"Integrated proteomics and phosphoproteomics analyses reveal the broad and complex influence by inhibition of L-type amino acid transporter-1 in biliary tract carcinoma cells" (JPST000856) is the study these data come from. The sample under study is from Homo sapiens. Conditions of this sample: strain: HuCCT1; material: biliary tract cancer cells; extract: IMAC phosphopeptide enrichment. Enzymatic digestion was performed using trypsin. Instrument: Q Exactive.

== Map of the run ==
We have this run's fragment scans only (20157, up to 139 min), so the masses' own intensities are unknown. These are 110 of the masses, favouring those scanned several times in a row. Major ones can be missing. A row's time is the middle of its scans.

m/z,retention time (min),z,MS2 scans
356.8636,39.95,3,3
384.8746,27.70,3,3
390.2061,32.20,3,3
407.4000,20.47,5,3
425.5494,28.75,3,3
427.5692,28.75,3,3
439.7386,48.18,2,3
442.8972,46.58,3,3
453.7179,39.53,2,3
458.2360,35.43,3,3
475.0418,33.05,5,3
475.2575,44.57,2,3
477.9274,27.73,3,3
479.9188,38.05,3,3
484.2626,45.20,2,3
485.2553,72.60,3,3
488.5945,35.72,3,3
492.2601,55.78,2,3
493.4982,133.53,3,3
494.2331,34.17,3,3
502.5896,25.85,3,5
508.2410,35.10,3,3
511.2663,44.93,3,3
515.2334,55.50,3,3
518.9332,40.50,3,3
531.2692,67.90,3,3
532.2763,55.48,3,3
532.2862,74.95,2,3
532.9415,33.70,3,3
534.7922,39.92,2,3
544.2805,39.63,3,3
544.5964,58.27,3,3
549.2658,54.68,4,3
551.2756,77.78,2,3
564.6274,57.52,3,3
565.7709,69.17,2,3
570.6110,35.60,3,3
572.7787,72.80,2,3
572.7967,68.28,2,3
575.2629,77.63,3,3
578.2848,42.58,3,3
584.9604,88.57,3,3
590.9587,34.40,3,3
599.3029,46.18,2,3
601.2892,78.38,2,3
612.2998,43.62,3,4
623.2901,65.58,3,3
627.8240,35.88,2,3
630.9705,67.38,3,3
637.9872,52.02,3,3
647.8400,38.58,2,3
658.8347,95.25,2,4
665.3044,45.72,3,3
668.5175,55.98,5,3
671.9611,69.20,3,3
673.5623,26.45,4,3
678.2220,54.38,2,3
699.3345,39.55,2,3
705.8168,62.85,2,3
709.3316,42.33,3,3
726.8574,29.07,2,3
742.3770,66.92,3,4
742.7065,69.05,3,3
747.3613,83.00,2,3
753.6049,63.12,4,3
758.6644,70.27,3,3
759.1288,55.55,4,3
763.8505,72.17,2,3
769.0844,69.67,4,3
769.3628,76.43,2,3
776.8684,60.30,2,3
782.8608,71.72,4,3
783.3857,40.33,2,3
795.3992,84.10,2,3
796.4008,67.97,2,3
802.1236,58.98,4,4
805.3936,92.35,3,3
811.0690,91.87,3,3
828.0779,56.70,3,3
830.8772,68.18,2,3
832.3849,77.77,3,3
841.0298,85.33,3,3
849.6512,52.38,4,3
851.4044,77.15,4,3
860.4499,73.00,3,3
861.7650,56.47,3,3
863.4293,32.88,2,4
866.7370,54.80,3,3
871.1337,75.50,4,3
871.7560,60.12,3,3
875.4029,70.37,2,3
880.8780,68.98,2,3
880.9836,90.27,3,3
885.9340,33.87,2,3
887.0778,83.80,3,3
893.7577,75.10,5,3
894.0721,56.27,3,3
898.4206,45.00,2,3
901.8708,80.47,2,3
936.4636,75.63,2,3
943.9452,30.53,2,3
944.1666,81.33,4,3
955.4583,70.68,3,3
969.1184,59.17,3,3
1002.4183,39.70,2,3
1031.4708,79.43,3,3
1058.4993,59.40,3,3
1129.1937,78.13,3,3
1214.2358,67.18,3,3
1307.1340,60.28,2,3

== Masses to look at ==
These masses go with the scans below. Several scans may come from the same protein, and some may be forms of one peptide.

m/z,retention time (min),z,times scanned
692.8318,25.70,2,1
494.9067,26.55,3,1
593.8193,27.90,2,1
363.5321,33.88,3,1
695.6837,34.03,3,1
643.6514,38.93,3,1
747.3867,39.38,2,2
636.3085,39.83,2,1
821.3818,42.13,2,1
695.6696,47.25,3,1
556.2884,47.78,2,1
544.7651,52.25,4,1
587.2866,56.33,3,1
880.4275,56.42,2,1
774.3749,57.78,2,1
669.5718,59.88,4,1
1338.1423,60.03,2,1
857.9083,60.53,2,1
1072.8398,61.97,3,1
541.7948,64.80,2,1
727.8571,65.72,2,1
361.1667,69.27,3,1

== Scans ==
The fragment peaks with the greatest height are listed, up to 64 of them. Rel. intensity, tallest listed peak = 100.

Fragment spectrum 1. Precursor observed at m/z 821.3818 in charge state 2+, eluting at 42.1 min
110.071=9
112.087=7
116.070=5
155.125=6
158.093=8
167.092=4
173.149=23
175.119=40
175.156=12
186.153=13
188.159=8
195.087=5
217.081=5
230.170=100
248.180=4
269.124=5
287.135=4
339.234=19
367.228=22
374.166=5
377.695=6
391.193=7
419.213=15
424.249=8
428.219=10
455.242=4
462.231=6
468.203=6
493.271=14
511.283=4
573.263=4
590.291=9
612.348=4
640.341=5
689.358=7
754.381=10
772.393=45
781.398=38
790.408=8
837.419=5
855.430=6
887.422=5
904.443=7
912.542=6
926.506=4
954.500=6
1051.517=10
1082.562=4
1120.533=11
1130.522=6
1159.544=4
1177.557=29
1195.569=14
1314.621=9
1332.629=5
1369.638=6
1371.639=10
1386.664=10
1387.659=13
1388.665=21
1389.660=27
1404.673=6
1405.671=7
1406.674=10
What each peak is: y1 at 175.119; y3 at 391.193; y4 at 462.231; y5 at 590.291; y6 at 689.358; y7 at 790.408; y8 at 904.443; y9 at 1051.517; b1 at 367.228; b2 at 424.249; y1-NH3 at 158.093; y2-NH3 at 287.135; y3-NH3 at 374.166; y5-NH3 at 573.263; y8-NH3 at 887.422; y10-H3PO4 at 1120.533; y11-H3PO4 at 1177.557; b3-H3PO4 at 493.271; b4-H3PO4 at 640.341; b5-H3PO4 at 754.381; b6-H3PO4 at 855.430; b6-H3PO4++ at 428.219; b6-H2O++ at 468.203; b7-H3PO4 at 954.500; b8-H3PO4 at 1082.562; a1 at 339.234; precursor-H3PO4++ at 772.393; SE internal at 217.081; imm. H at 110.071; imm. R-NH3 at 112.087; tag ion at 230.170
Peptide call: [+229.1629]-HGS[+79.9663]FNTVQASER (prob. 0.99)

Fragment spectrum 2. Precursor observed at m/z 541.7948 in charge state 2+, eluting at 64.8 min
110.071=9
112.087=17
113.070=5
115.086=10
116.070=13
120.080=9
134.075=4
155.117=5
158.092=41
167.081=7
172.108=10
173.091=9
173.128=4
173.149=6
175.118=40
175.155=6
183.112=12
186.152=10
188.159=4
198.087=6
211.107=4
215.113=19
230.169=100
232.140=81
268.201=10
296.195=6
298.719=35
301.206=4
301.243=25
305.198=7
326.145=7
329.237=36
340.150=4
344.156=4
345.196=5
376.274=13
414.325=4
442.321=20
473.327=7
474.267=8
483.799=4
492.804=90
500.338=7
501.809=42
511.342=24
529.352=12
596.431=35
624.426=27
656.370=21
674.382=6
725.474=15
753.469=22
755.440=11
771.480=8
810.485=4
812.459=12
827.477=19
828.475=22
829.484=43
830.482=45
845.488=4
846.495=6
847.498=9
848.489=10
What each peak is: y1 at 175.118; y2 at 232.140; y4 at 474.267; b1 at 329.237; b2 at 442.321; y1-NH3 at 158.092; y2-NH3 at 215.113; y6-H3PO4 at 656.370; b3-H3PO4 at 511.342; b5-H3PO4 at 753.469; b6-H3PO4 at 810.485; a1 at 301.243; a2 at 414.325; precursor-H3PO4++ at 492.804; imm. R-NH3 at 112.087; tag ion at 230.169
Peptide call: [+229.1629]-VLS[+79.9663]ELGR (prob. 0.85); [+229.1629]-VLS[+79.9663]LEGR (prob. 0.15)

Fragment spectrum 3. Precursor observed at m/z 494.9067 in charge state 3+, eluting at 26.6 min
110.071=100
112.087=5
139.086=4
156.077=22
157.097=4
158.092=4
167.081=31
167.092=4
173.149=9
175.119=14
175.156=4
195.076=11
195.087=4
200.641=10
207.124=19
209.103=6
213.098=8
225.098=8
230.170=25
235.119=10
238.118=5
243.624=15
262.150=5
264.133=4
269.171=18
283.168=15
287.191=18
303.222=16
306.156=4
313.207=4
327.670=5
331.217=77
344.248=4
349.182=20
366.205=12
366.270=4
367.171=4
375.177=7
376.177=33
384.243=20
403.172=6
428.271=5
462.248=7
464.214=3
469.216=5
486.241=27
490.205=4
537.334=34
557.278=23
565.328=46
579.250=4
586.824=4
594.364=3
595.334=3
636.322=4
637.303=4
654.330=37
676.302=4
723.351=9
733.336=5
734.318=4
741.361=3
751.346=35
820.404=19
What each peak is: y1 at 175.119; y2 at 262.150; y3 at 349.182; y4 at 486.241; y4++ at 243.624; y5 at 557.278; y6 at 654.330; y6++ at 327.670; b1 at 331.217; b2 at 428.271; b3 at 565.328; b3++ at 283.168; y1-NH3 at 158.092; y4-NH3 at 469.216; y6-H2O at 636.322; y6-NH3 at 637.303; y7-H3PO4 at 723.351; y8-H3PO4 at 820.404; b5-H3PO4++ at 366.205; a1 at 303.222; a3 at 537.334; precursor-H3PO4+++ at 462.248; PH-CO internal at 207.124; AH internal at 209.103; HS internal at 225.098; PH internal at 235.119; PAH internal at 306.156; imm. H at 110.071; imm. R-NH3 at 112.087; tag ion at 230.170
Peptide call: [+229.1629]-TPHPS[+79.9663]PAHSSR (prob. 0.99)

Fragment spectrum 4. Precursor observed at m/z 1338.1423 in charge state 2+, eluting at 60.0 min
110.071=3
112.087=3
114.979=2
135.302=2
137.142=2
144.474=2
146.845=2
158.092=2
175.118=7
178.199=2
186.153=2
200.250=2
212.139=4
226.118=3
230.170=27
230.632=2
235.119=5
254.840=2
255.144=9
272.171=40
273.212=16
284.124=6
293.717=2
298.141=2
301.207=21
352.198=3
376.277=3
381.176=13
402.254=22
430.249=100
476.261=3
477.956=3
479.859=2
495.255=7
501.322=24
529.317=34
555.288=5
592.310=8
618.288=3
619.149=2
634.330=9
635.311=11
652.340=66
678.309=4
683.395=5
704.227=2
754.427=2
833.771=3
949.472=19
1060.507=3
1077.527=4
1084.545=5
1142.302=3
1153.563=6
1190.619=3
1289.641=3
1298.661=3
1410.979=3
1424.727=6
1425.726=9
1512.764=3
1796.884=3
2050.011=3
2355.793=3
What each peak is: y1 at 175.118; y2 at 272.171; y5 at 555.288; y6 at 652.340; y9 at 949.472; y10 at 1077.527; y11 at 1190.619; y13 at 1424.727; b1 at 301.207; b2 at 430.249; b3 at 529.317; b5 at 683.395; b6 at 754.427; b10 at 1084.545; y1-NH3 at 158.092; y2-NH3 at 255.144; y6-H2O at 634.330; y6-NH3 at 635.311; y10-NH3 at 1060.507; b11-H3PO4 at 1153.563; a1 at 273.212; a2 at 402.254; a3 at 501.322; QP internal at 226.118; PH internal at 235.119; PGE internal at 284.124; PAE internal at 298.141; EPPG internal at 381.176; PHLQ internal at 476.261; imm. H at 110.071; imm. R-NH3 at 112.087; tag ion at 230.170; y13 isotope at 1425.726
Peptide call: [+229.1629]-AEVPGATGGDS[+79.9663]PHLQPAEPPGEPR (prob. 0.99)

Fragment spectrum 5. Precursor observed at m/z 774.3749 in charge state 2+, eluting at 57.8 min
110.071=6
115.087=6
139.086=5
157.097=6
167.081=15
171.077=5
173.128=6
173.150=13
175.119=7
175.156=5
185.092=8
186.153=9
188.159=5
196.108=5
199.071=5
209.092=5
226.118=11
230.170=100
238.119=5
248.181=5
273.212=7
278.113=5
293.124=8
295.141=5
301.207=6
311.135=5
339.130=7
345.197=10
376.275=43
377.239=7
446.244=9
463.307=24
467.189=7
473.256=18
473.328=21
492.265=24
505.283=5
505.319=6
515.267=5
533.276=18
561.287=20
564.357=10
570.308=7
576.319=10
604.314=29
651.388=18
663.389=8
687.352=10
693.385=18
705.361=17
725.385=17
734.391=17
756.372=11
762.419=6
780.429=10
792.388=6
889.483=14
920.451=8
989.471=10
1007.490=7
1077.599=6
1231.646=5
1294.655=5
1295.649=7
What each peak is: y1 at 376.275; y2 at 505.319; y4 at 663.389; y6 at 889.483; b1 at 377.239; b2 at 492.265; b3-H3PO4 at 561.287; precursor-H3PO4++ at 725.385; tag ion at 230.170
Peptide call: [+229.1629]-FDS[+79.9663]PESAEK[+229.1629] (prob. 0.99)

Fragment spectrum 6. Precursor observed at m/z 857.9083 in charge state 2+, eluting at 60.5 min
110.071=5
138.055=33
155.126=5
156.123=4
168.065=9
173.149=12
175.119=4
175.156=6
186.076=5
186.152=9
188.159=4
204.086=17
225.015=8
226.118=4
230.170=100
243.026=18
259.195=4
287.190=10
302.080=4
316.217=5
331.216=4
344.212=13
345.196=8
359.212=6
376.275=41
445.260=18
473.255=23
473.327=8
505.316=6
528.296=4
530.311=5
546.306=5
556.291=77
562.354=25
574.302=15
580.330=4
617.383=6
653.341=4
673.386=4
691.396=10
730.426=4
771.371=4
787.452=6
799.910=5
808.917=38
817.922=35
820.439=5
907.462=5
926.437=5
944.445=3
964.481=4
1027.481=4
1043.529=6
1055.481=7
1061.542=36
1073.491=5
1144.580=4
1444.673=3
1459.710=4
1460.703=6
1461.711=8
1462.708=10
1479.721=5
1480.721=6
What each peak is: y1 at 376.275; y2 at 562.354; y3 at 691.396; y4 at 820.439; b1 at 287.190; b2 at 344.212; b3 at 473.255; b4 at 574.302; y3-H2O at 673.386; y7-H3PO4 at 1043.529; y8-H3PO4 at 1144.580; b4-H2O at 556.291; b5-H2O at 653.341; b8-H3PO4 at 926.437; b9-H3PO4 at 1055.481; a1 at 259.195; a2 at 316.217; a3 at 445.260; a4 at 546.306; precursor-H3PO4++ at 808.917; tag ion at 230.170
Peptide call: [+229.1629]-GGETPGS[+79.9663]EQ[+0.9840]WK[+229.1629] (prob. 0.90)

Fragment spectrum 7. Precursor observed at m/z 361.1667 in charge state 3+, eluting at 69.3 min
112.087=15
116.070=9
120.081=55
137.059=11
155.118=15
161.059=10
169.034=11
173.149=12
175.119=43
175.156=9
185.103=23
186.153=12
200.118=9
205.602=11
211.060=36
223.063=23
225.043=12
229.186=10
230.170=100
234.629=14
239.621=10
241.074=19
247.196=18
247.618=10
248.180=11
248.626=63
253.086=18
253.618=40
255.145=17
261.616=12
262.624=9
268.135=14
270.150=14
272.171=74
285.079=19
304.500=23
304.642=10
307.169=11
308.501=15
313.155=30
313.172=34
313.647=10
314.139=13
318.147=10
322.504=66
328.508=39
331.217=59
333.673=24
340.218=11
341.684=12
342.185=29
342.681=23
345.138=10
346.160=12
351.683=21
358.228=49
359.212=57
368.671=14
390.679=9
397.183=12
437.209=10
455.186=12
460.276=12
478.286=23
What each peak is: none
Peptide call: no reliable match

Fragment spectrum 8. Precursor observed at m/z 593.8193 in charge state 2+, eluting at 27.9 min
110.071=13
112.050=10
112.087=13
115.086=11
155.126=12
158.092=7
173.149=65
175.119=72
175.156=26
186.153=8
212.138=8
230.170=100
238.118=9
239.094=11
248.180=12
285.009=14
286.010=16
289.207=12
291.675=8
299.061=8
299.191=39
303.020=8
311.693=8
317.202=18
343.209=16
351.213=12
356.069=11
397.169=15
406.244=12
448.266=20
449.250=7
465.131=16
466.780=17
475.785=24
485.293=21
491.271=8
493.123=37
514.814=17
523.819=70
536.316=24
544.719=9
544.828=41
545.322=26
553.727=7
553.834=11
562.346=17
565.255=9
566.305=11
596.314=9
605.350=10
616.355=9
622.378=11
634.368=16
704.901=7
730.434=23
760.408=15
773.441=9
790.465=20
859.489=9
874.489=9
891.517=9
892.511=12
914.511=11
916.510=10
What each peak is: y1 at 175.119; y5 at 622.378; y5++ at 311.693; y7 at 790.465; b1 at 397.169; b3 at 565.255; y1-NH3 at 158.092; y3-H2O at 351.213; y5-NH3 at 605.350; y7-NH3 at 773.441; precursor-H3PO4++ at 544.828; imm. R-NH3 at 112.087; tag ion at 230.170
Peptide call: [+229.1629]-S[+79.9663]PAPRPPR (prob. 0.90)

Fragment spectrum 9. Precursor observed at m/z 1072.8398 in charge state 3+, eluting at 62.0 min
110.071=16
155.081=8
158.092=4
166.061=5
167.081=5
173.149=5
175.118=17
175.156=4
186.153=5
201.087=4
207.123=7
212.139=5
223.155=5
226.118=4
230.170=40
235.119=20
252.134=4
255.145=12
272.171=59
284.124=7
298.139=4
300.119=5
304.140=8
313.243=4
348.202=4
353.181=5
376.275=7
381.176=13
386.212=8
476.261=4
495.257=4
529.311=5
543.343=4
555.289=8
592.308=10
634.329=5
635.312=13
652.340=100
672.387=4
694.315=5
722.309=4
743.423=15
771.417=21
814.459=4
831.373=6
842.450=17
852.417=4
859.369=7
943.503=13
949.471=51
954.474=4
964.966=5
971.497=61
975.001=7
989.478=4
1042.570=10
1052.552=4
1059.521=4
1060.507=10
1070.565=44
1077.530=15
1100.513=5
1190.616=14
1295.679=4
Compared with scan 4, the neutral mass is about 541.23 Da heavier. The peaks in common include that scan's y1, y2, y5, y6, y9, y10 and y11. Shifted by that mass: scan 4's b1 to 842.450 (b6 here), b2 to 971.497 (b7 here), b3 to 1070.565 (b8 here), b6 to 1295.679 (b11 here).
What each peak is: y1 at 175.118; y2 at 272.171; y5 at 555.289; y6 at 652.340; y8 at 852.417; y9 at 949.471; y10 at 1077.530; y11 at 1190.616; b3 at 300.119; b5 at 771.417; b5++ at 386.212; b6 at 842.450; b7 at 971.497; b8 at 1070.565; b11 at 1295.679; y1-NH3 at 158.092; y2-NH3 at 255.145; y6-H2O at 634.329; y6-NH3 at 635.312; y10-H2O at 1059.521; y10-NH3 at 1060.507; b7-NH3 at 954.474; b8-H2O at 1052.552; b18-H3PO4++ at 964.966; a2 at 201.087; a5 at 743.423; a6 at 814.459; a7 at 943.503; a8 at 1042.570; PG internal at 155.081; PH-CO internal at 207.123; QP internal at 226.118; PH internal at 235.119; PPG internal at 252.134; PGE internal at 284.124; PAE internal at 298.139; PHL internal at 348.202; EPPG internal at 381.176; PHLQ internal at 476.261; ANK[+229.1629] internal at 543.343; NK[+229.1629]AE internal at 672.387; imm. H at 110.071; tag ion at 230.170
Peptide call: [+42.0106]-ADANK[+229.1629]AEVPGATGGDS[+79.9663]PHLQPAEPPGEPR (prob. 0.95); [+42.0106]-ADANK[+229.1629]AEVPGAT[+79.9663]GGDSPHLQPAEPPGEPR (prob. 0.05)

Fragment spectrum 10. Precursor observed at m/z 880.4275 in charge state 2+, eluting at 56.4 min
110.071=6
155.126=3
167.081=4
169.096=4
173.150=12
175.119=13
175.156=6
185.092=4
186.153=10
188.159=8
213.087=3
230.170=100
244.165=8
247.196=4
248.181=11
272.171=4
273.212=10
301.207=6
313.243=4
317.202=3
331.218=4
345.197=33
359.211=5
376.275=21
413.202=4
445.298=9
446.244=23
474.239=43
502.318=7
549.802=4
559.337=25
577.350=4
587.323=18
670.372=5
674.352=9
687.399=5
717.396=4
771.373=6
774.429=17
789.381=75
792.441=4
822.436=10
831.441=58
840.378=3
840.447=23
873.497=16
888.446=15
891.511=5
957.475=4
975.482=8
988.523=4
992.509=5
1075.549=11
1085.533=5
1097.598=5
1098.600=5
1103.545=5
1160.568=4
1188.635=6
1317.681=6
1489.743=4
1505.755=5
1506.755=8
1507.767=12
What each peak is: y1 at 376.275; b1 at 345.197; b2 at 474.239; b3 at 587.323; b4 at 674.352; b5 at 789.381; b6 at 888.446; b7 at 975.482; b8 at 1103.545; b9 at 1160.568; y2-H3PO4 at 445.298; y3-H3PO4 at 502.318; y5-H3PO4 at 687.399; y6-H3PO4 at 774.429; y7-H3PO4 at 873.497; y8-H3PO4 at 988.523; y9-H3PO4 at 1075.549; y10-H3PO4 at 1188.635; y11-H3PO4 at 1317.681; b5-H2O at 771.373; b7-H2O at 957.475; b8-H2O at 1085.533; a1 at 317.202; a2 at 446.244; precursor-H3PO4++ at 831.441; tag ion at 230.170
Peptide call: [+229.1629]-DELSDVSQGGS[+79.9663]K[+229.1629] (prob. 0.99)

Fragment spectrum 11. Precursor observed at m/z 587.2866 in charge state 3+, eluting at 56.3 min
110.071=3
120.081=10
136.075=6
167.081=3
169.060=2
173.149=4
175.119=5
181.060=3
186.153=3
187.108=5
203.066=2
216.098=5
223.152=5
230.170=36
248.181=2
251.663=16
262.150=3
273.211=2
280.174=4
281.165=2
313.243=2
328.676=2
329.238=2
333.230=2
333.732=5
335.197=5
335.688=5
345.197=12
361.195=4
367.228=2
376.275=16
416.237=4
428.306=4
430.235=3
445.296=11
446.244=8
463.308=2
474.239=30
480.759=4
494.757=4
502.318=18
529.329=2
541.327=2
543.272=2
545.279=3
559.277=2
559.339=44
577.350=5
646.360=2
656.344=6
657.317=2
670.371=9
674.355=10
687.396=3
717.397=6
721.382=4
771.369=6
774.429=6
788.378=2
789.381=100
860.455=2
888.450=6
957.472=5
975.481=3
Same neutral mass as scan 10, in a different charge state and at about the same time. Recurring here: that scan's b1, b2, b4, b5, b6, b7 and y1.
What each peak is: y1 at 376.275; y2 at 543.272; y4 at 657.317; b1 at 345.197; b2 at 474.239; b4 at 674.355; b5 at 789.381; b6 at 888.450; b7 at 975.481; y2-H3PO4 at 445.296; y2-H3PO4++ at 223.152; y3-H3PO4 at 502.318; y3-H3PO4++ at 251.663; y4-H3PO4++ at 280.174; y5-H3PO4 at 687.396; y6-H3PO4 at 774.429; b4-H2O at 656.344; b5-H2O at 771.369; b7-H2O at 957.472; a2 at 446.244; a4 at 646.360; a6 at 860.455; VS internal at 187.108; SD internal at 203.066; SQ internal at 216.098; tag ion at 230.170
Peptide call: [+229.1629]-DELSDVSQGGS[+79.9663]K[+229.1629] (prob. 0.99)

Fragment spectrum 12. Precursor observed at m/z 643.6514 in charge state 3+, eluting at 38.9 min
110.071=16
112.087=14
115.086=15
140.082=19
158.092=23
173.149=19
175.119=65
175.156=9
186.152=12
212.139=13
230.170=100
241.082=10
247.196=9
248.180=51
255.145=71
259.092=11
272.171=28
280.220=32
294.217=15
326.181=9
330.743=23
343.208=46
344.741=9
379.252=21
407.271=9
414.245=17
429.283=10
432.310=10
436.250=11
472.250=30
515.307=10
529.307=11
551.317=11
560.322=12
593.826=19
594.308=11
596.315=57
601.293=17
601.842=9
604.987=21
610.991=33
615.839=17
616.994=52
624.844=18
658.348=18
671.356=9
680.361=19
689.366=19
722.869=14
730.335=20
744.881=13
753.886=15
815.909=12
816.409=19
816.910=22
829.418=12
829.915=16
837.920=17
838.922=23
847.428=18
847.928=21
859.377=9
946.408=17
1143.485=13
What each peak is: y1 at 175.119; y2 at 272.171; y3 at 343.208; y4 at 472.250; y5 at 601.293; y6 at 730.335; y7 at 859.377; y8 at 946.408; b1++ at 294.217; b2++ at 344.741; y1-NH3 at 158.092; y2-NH3 at 255.145; y3-NH3 at 326.181; y10-H3PO4 at 1143.485; b3-H3PO4++ at 379.252; b6-H3PO4++ at 551.317; b7-H3PO4++ at 615.839; b8-H3PO4++ at 680.361; b9-H3PO4++ at 744.881; precursor-H3PO4+++ at 610.991; imm. R-NH3 at 112.087; tag ion at 230.170
Peptide call: [+229.1629]-K[+229.1629]TS[+79.9663]QSEEEEAPR (prob. 0.98)

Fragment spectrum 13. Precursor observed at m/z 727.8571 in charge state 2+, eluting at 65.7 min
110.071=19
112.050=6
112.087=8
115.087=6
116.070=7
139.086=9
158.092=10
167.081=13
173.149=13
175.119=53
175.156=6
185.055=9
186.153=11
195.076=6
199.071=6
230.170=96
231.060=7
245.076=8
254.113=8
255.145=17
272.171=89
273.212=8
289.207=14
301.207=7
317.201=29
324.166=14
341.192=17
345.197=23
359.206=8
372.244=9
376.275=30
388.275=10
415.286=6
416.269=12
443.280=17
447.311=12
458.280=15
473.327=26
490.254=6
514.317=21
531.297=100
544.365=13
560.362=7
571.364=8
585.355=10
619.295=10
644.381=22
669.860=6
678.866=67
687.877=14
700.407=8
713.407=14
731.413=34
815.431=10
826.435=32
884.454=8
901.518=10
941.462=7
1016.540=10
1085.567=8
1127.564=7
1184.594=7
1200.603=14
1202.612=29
What each peak is: y1 at 175.119; y2 at 272.171; b1 at 317.201; b2 at 416.269; b3 at 531.297; b4 at 644.381; b5 at 731.413; b7 at 901.518; b8 at 1016.540; y1-NH3 at 158.092; y2-NH3 at 255.145; y3-H3PO4 at 341.192; y8-H3PO4 at 826.435; y9-H3PO4 at 941.462; b5-H2O at 713.407; b9-H3PO4 at 1085.567; a1 at 289.207; a2 at 388.275; precursor-H3PO4++ at 678.866; imm. R-NH3 at 112.087; tag ion at 230.170
Peptide call: [+229.1629]-SVDISLGDS[+79.9663]PR (prob. 0.99)

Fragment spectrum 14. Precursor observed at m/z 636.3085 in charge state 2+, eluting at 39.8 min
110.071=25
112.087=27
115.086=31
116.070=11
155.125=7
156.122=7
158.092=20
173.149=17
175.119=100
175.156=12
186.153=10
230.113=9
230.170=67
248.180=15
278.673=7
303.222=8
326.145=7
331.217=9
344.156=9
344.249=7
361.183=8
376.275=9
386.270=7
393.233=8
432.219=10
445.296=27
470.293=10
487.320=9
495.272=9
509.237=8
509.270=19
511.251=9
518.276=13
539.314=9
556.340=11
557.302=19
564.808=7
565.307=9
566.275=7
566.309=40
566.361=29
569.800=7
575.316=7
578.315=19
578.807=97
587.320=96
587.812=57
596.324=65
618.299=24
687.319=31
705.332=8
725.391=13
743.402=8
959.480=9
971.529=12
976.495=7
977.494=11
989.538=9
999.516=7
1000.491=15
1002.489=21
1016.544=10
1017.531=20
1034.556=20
What each peak is: y1 at 175.119; y3 at 361.183; y4 at 432.219; y5 at 618.299; b1 at 331.217; b2 at 487.320; y1-NH3 at 158.092; y3-NH3 at 344.156; y6-H3PO4 at 687.319; b2-NH3 at 470.293; b3-H3PO4 at 556.340; b7-H3PO4 at 999.516; a1 at 303.222; precursor-H3PO4++ at 587.320; imm. R-NH3 at 112.087; tag ion at 230.170
Peptide call: [+229.1629]-TRS[+79.9663]WAGER (prob. 0.99)

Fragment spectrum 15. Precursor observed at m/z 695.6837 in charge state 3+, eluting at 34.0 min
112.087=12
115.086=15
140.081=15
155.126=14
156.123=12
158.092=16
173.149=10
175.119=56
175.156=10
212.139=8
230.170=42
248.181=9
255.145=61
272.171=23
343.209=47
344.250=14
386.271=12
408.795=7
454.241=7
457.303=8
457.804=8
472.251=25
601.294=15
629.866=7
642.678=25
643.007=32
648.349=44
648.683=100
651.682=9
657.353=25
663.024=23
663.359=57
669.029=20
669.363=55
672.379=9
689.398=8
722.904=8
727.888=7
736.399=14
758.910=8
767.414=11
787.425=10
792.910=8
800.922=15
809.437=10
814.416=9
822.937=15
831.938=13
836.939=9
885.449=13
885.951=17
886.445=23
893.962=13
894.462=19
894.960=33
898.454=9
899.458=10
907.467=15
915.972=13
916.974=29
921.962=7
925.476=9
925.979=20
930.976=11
Compared with scan 12, this peptide measures about 156.10 Da heavier. Recurring here: that scan's y1, y2, y3, y4 and y5.
What each peak is: y1 at 175.119; y2 at 272.171; y3 at 343.209; y4 at 472.251; y5 at 601.294; b1 at 386.271; y1-NH3 at 158.092; y2-NH3 at 255.145; y4-H2O at 454.241; b4-H3PO4++ at 457.303; b10-H3PO4++ at 822.937; precursor-H3PO4+++ at 663.024; imm. R-NH3 at 112.087; tag ion at 230.170; b4-H3PO4++ isotope at 457.804
Peptide call: [+229.1629]-RK[+229.1629]TS[+79.9663]QSEEEEAPR (prob. 0.65); [+229.1629]-RK[+229.1629]T[+79.9663]SQSEEEEAPR (prob. 0.25)

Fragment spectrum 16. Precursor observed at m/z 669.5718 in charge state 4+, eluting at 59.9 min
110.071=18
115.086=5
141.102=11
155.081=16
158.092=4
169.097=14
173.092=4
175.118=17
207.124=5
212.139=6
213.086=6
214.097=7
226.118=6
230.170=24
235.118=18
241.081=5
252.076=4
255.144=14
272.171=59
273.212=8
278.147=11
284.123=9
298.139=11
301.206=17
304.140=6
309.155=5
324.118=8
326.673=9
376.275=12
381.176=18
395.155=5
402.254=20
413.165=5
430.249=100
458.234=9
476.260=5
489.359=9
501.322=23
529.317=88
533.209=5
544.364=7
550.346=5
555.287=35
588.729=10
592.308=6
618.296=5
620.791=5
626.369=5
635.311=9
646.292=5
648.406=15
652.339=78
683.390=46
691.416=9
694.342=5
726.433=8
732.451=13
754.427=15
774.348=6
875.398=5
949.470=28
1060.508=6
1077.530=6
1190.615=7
The same neutral mass as scan 4, in a different charge state and at about the same time. Shared peaks include scan 4's b6, y1, y2, y5, y6, y9, y10 and y11.
What each peak is: y1 at 175.118; y2 at 272.171; y4 at 458.234; y5 at 555.287; y5++ at 278.147; y6 at 652.339; y6++ at 326.673; y9 at 949.470; y10 at 1077.530; y11 at 1190.615; b1 at 301.206; b2 at 430.249; b3 at 529.317; b4 at 626.369; b5 at 683.390; b6 at 754.427; y1-NH3 at 158.092; y2-NH3 at 255.144; y6-NH3 at 635.311; y10-NH3 at 1060.508; b13-H3PO4++ at 694.342; a1 at 273.212; a2 at 402.254; a3 at 501.322; a6 at 726.433; PA-CO internal at 141.102; PG internal at 155.081; PA internal at 169.097; AT internal at 173.092; PH-CO internal at 207.124; QP internal at 226.118; PH internal at 235.118; PGE internal at 284.123; PAE internal at 298.139; EPPG internal at 381.176; PHLQ internal at 476.260; imm. H at 110.071; tag ion at 230.170
Peptide call: [+229.1629]-AEVPGATGGDS[+79.9663]PHLQPAEPPGEPR (prob. 0.75); [+229.1629]-AEVPGAT[+79.9663]GGDSPHLQPAEPPGEPR (prob. 0.20)

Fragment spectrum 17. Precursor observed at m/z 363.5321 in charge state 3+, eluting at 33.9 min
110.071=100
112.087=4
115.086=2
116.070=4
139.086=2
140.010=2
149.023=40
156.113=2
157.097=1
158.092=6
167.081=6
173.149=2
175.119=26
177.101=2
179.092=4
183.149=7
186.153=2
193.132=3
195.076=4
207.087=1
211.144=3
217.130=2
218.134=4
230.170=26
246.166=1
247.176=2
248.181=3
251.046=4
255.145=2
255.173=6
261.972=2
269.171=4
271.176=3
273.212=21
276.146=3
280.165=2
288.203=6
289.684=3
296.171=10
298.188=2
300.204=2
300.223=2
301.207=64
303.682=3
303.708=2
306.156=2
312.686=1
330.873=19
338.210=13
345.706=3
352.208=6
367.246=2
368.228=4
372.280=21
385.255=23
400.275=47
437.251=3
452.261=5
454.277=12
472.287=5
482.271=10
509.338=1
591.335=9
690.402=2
What each peak is: y1 at 175.119; y2 at 288.203; y3 at 385.255; y3++ at 193.132; b1 at 301.207; b2 at 400.275; b3++ at 269.171; y1-NH3 at 158.092; y2-NH3 at 271.176; y3-H2O at 367.246; y3-NH3 at 368.228; y4-H3PO4 at 454.277; y5-H3PO4 at 591.335; y5-H3PO4++ at 296.171; y6-H3PO4 at 690.402; y6-H3PO4++ at 345.706; b4-H3PO4++ at 303.682; b5-H3PO4++ at 352.208; a1 at 273.212; a2 at 372.280; a3 at 509.338; precursor-H3PO4+++ at 330.873; PI-CO internal at 183.149; PI internal at 211.144; imm. H at 110.071; imm. R-NH3 at 112.087; tag ion at 230.170
Peptide call: [+229.1629]-AVHS[+79.9663]PIR (prob. 0.99)

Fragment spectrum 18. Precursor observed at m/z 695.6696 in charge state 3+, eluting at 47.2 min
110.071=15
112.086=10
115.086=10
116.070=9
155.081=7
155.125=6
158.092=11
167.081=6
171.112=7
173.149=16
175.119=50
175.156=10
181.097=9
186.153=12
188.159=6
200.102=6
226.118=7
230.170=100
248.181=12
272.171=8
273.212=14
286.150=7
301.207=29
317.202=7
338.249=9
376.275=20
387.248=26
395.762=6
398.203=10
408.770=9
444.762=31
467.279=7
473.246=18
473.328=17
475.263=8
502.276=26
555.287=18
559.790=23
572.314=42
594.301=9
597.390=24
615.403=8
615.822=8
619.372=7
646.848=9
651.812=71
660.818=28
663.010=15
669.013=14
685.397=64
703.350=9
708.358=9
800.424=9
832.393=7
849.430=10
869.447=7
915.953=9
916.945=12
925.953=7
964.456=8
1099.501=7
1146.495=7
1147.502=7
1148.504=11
What each peak is: y1 at 175.119; y4 at 475.263; y5 at 572.314; y6 at 685.397; y7 at 800.424; b1 at 301.207; b3++ at 387.248; b4++ at 444.762; b5++ at 502.276; b6++ at 559.790; y1-NH3 at 158.092; y2-NH3 at 286.150; y5-NH3 at 555.287; y8-H3PO4 at 869.447; y10-H3PO4 at 1099.501; b7-H3PO4++ at 594.301; b8-H3PO4++ at 651.812; b9-H3PO4++ at 708.358; a1 at 273.212; precursor-H3PO4+++ at 663.010; AQ internal at 200.102; PTAQ internal at 398.203; imm. R-NH3 at 112.086; tag ion at 230.170
Peptide call: [+229.1629]-AK[+229.1629]DDDDS[+79.9663]DIPTAQR (prob. 0.99)

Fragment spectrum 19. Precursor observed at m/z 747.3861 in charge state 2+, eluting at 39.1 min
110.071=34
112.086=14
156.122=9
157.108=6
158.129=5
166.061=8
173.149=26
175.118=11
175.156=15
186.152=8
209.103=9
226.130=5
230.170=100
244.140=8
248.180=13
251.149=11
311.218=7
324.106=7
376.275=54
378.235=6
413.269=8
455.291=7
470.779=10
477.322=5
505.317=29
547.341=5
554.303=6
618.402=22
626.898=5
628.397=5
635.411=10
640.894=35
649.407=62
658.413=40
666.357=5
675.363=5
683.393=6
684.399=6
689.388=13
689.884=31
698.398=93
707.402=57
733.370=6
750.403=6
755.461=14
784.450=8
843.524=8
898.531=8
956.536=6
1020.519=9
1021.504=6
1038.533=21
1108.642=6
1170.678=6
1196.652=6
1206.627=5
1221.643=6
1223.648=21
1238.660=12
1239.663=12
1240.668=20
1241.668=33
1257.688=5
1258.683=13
What each peak is: y1 at 376.275; y2 at 505.317; y3 at 618.402; y5-H3PO4 at 843.524; b2-H3PO4 at 455.291; b6-H3PO4 at 1020.519; precursor-H3PO4++ at 698.398; imm. R-NH3 at 112.086; tag ion at 230.170
Peptide call: [+229.1629]-RS[+79.9663]S[+79.9663]RLEK[+229.1629] (prob. 0.75); something else (prob. 0.25)

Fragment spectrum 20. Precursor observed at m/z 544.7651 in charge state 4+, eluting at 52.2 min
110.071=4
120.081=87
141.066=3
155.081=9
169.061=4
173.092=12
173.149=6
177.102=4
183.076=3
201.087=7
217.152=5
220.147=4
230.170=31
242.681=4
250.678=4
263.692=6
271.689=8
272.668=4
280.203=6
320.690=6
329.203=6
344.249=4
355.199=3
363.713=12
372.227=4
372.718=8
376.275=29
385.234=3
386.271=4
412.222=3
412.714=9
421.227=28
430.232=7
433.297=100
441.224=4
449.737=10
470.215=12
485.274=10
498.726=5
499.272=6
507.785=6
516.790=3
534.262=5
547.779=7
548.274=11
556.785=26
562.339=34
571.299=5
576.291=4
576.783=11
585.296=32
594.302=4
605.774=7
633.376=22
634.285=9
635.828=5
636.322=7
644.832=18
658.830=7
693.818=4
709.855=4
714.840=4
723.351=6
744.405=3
What each peak is: y1 at 376.275; y2 at 433.297; y2++ at 217.152; y3 at 562.339; y4 at 633.376; b1 at 386.271; b2++ at 271.689; b3++ at 329.203; b5++ at 470.215; b6++ at 498.726; b8++ at 605.774; b9++ at 634.285; y3-H2O++ at 272.668; y5-H2O at 744.405; b3-NH3++ at 320.690; b4-H3PO4++ at 363.713; b5-H3PO4++ at 421.227; b6-H3PO4++ at 449.737; b7-H3PO4++ at 499.272; b8-H3PO4++ at 556.785; b9-H3PO4++ at 585.296; b10-H3PO4++ at 658.830; b11-H3PO4++ at 723.351; EA-CO internal at 173.092; EA-H2O internal at 183.076; EA internal at 201.087; imm. F at 120.081; tag ion at 230.170
Peptide call: [+229.1629]-RRDS[+79.9663]DGVDGFEAEGK[+229.1629] (prob. 0.99)

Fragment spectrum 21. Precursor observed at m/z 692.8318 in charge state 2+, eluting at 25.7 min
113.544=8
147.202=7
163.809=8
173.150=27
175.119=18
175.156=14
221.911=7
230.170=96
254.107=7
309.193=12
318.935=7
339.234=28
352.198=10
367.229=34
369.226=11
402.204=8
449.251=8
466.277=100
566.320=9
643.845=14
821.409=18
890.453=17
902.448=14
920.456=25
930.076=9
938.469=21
What each peak is: y1 at 175.119; y3 at 369.226; y4 at 466.277; b1 at 367.229; y3-NH3 at 352.198; y4-NH3 at 449.251; y10-H3PO4 at 920.456; b7-H3PO4 at 821.409; a1 at 339.234; precursor-H3PO4++ at 643.845; tag ion at 230.170
Peptide call: [+229.1629]-HPSGGSS[+79.9663]PPPR (prob. 0.75); [+229.1629]-HPS[+79.9663]GGSSPPPR (prob. 0.10); something else (prob. 0.15)

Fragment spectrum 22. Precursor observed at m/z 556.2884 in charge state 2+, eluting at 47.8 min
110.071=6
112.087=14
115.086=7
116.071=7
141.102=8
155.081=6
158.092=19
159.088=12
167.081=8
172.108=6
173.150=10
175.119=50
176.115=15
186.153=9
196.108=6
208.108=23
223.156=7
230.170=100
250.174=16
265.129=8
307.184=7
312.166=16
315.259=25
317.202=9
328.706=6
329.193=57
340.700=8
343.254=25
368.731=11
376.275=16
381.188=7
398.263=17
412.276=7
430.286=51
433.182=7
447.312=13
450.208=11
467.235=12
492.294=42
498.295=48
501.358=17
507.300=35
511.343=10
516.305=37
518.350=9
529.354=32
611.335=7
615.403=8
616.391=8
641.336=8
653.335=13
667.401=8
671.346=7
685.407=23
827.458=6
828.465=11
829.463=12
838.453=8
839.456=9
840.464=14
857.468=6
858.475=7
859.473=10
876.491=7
What each peak is: y1 at 175.119; y3 at 329.193; b1 at 343.254; b2 at 430.286; b3 at 529.354; b4 at 616.391; y1-NH3 at 158.092; y3-NH3 at 312.166; y7-H3PO4 at 671.346; b2-H2O at 412.276; b3-H2O at 511.343; b5-H3PO4 at 685.407; a1 at 315.259; a3 at 501.358; precursor-H3PO4++ at 507.300; imm. R-NH3 at 112.087; tag ion at 230.170
Peptide call: [+229.1629]-ISVSS[+79.9663]PGR (prob. 0.98)

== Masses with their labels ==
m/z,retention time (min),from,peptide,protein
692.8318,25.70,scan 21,[+229.1629]-HPSGGSS[+79.9663]PPPR (site uncertain),PLEKHA7
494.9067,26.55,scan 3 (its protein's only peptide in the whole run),[+229.1629]-TPHPS[+79.9663]PAHSSR,RIPOR1 (rests on one peptide)
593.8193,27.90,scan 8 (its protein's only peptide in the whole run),[+229.1629]-S[+79.9663]PAPRPPR,MMP14 (rests on one peptide)
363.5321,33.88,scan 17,[+229.1629]-AVHS[+79.9663]PIR,MICAL3
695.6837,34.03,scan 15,[+229.1629]-RK[+229.1629]TS[+79.9663]QSEEEEAPR (site uncertain),MICAL3
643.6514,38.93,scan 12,[+229.1629]-K[+229.1629]TS[+79.9663]QSEEEEAPR,MICAL3
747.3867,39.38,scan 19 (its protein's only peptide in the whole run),[+229.1629]-RS[+79.9663]S[+79.9663]RLEK[+229.1629] (uncertain),"ANKRD31, if the peptide is right (rests on one peptide)"
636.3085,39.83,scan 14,[+229.1629]-TRS[+79.9663]WAGER,CDC25B
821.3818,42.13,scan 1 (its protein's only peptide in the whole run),[+229.1629]-HGS[+79.9663]FNTVQASER,E2F7 (rests on one peptide)
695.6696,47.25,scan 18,[+229.1629]-AK[+229.1629]DDDDS[+79.9663]DIPTAQR,SPAG9
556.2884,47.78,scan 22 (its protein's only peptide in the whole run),[+229.1629]-ISVSS[+79.9663]PGR,PPP1R37 (rests on one peptide)
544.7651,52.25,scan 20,[+229.1629]-RRDS[+79.9663]DGVDGFEAEGK[+229.1629],ZFR
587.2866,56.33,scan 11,[+229.1629]-DELSDVSQGGS[+79.9663]K[+229.1629],SPAG9
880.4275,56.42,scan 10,[+229.1629]-DELSDVSQGGS[+79.9663]K[+229.1629],SPAG9
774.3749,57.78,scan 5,[+229.1629]-FDS[+79.9663]PESAEK[+229.1629],MYEF2
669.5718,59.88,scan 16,[+229.1629]-AEVPGATGGDS[+79.9663]PHLQPAEPPGEPR (site uncertain),MYEF2
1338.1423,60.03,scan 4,[+229.1629]-AEVPGATGGDS[+79.9663]PHLQPAEPPGEPR,MYEF2
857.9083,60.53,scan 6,[+229.1629]-GGETPGS[+79.9663]EQ[+0.9840]WK[+229.1629],SPAG9
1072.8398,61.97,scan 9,[+42.0106]-ADANK[+229.1629]AEVPGATGGDS[+79.9663]PHLQPAEPPGEPR (site uncertain),MYEF2
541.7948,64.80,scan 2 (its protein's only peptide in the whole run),[+229.1629]-VLS[+79.9663]ELGR,IARS2 (rests on one peptide)
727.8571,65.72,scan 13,[+229.1629]-SVDISLGDS[+79.9663]PR,PLEKHA7
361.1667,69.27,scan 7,unlabelled,-

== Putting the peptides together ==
- Scans 4, 5, 9 and 16: 3 peptides of Myelin expression factor 2 (MYEF2, Q9P2K5). These scans cover residues 2-30 and 569-577 of its 600 residues.
- Scans 6, 10, 11 and 18: 3 peptides of C-Jun-amino-terminal kinase-interacting protein 4 (SPAG9, O60271). These scans cover residues 223-233, 262-273 and 487-500 of its 1321 residues.
- Scans 12, 15 and 17: 3 peptides of [F-actin]-monooxygenase MICAL3 (MICAL3, Q7RTP6). These scans cover residues 682-694 and 1218-1224 of its 2002 residues.
- Scans 13 and 21: 2 peptides of Pleckstrin homology domain-containing family A member 7 (PLEKHA7, Q6IQ23). These scans cover residues 479-489 and 604-614 of its 1121 residues.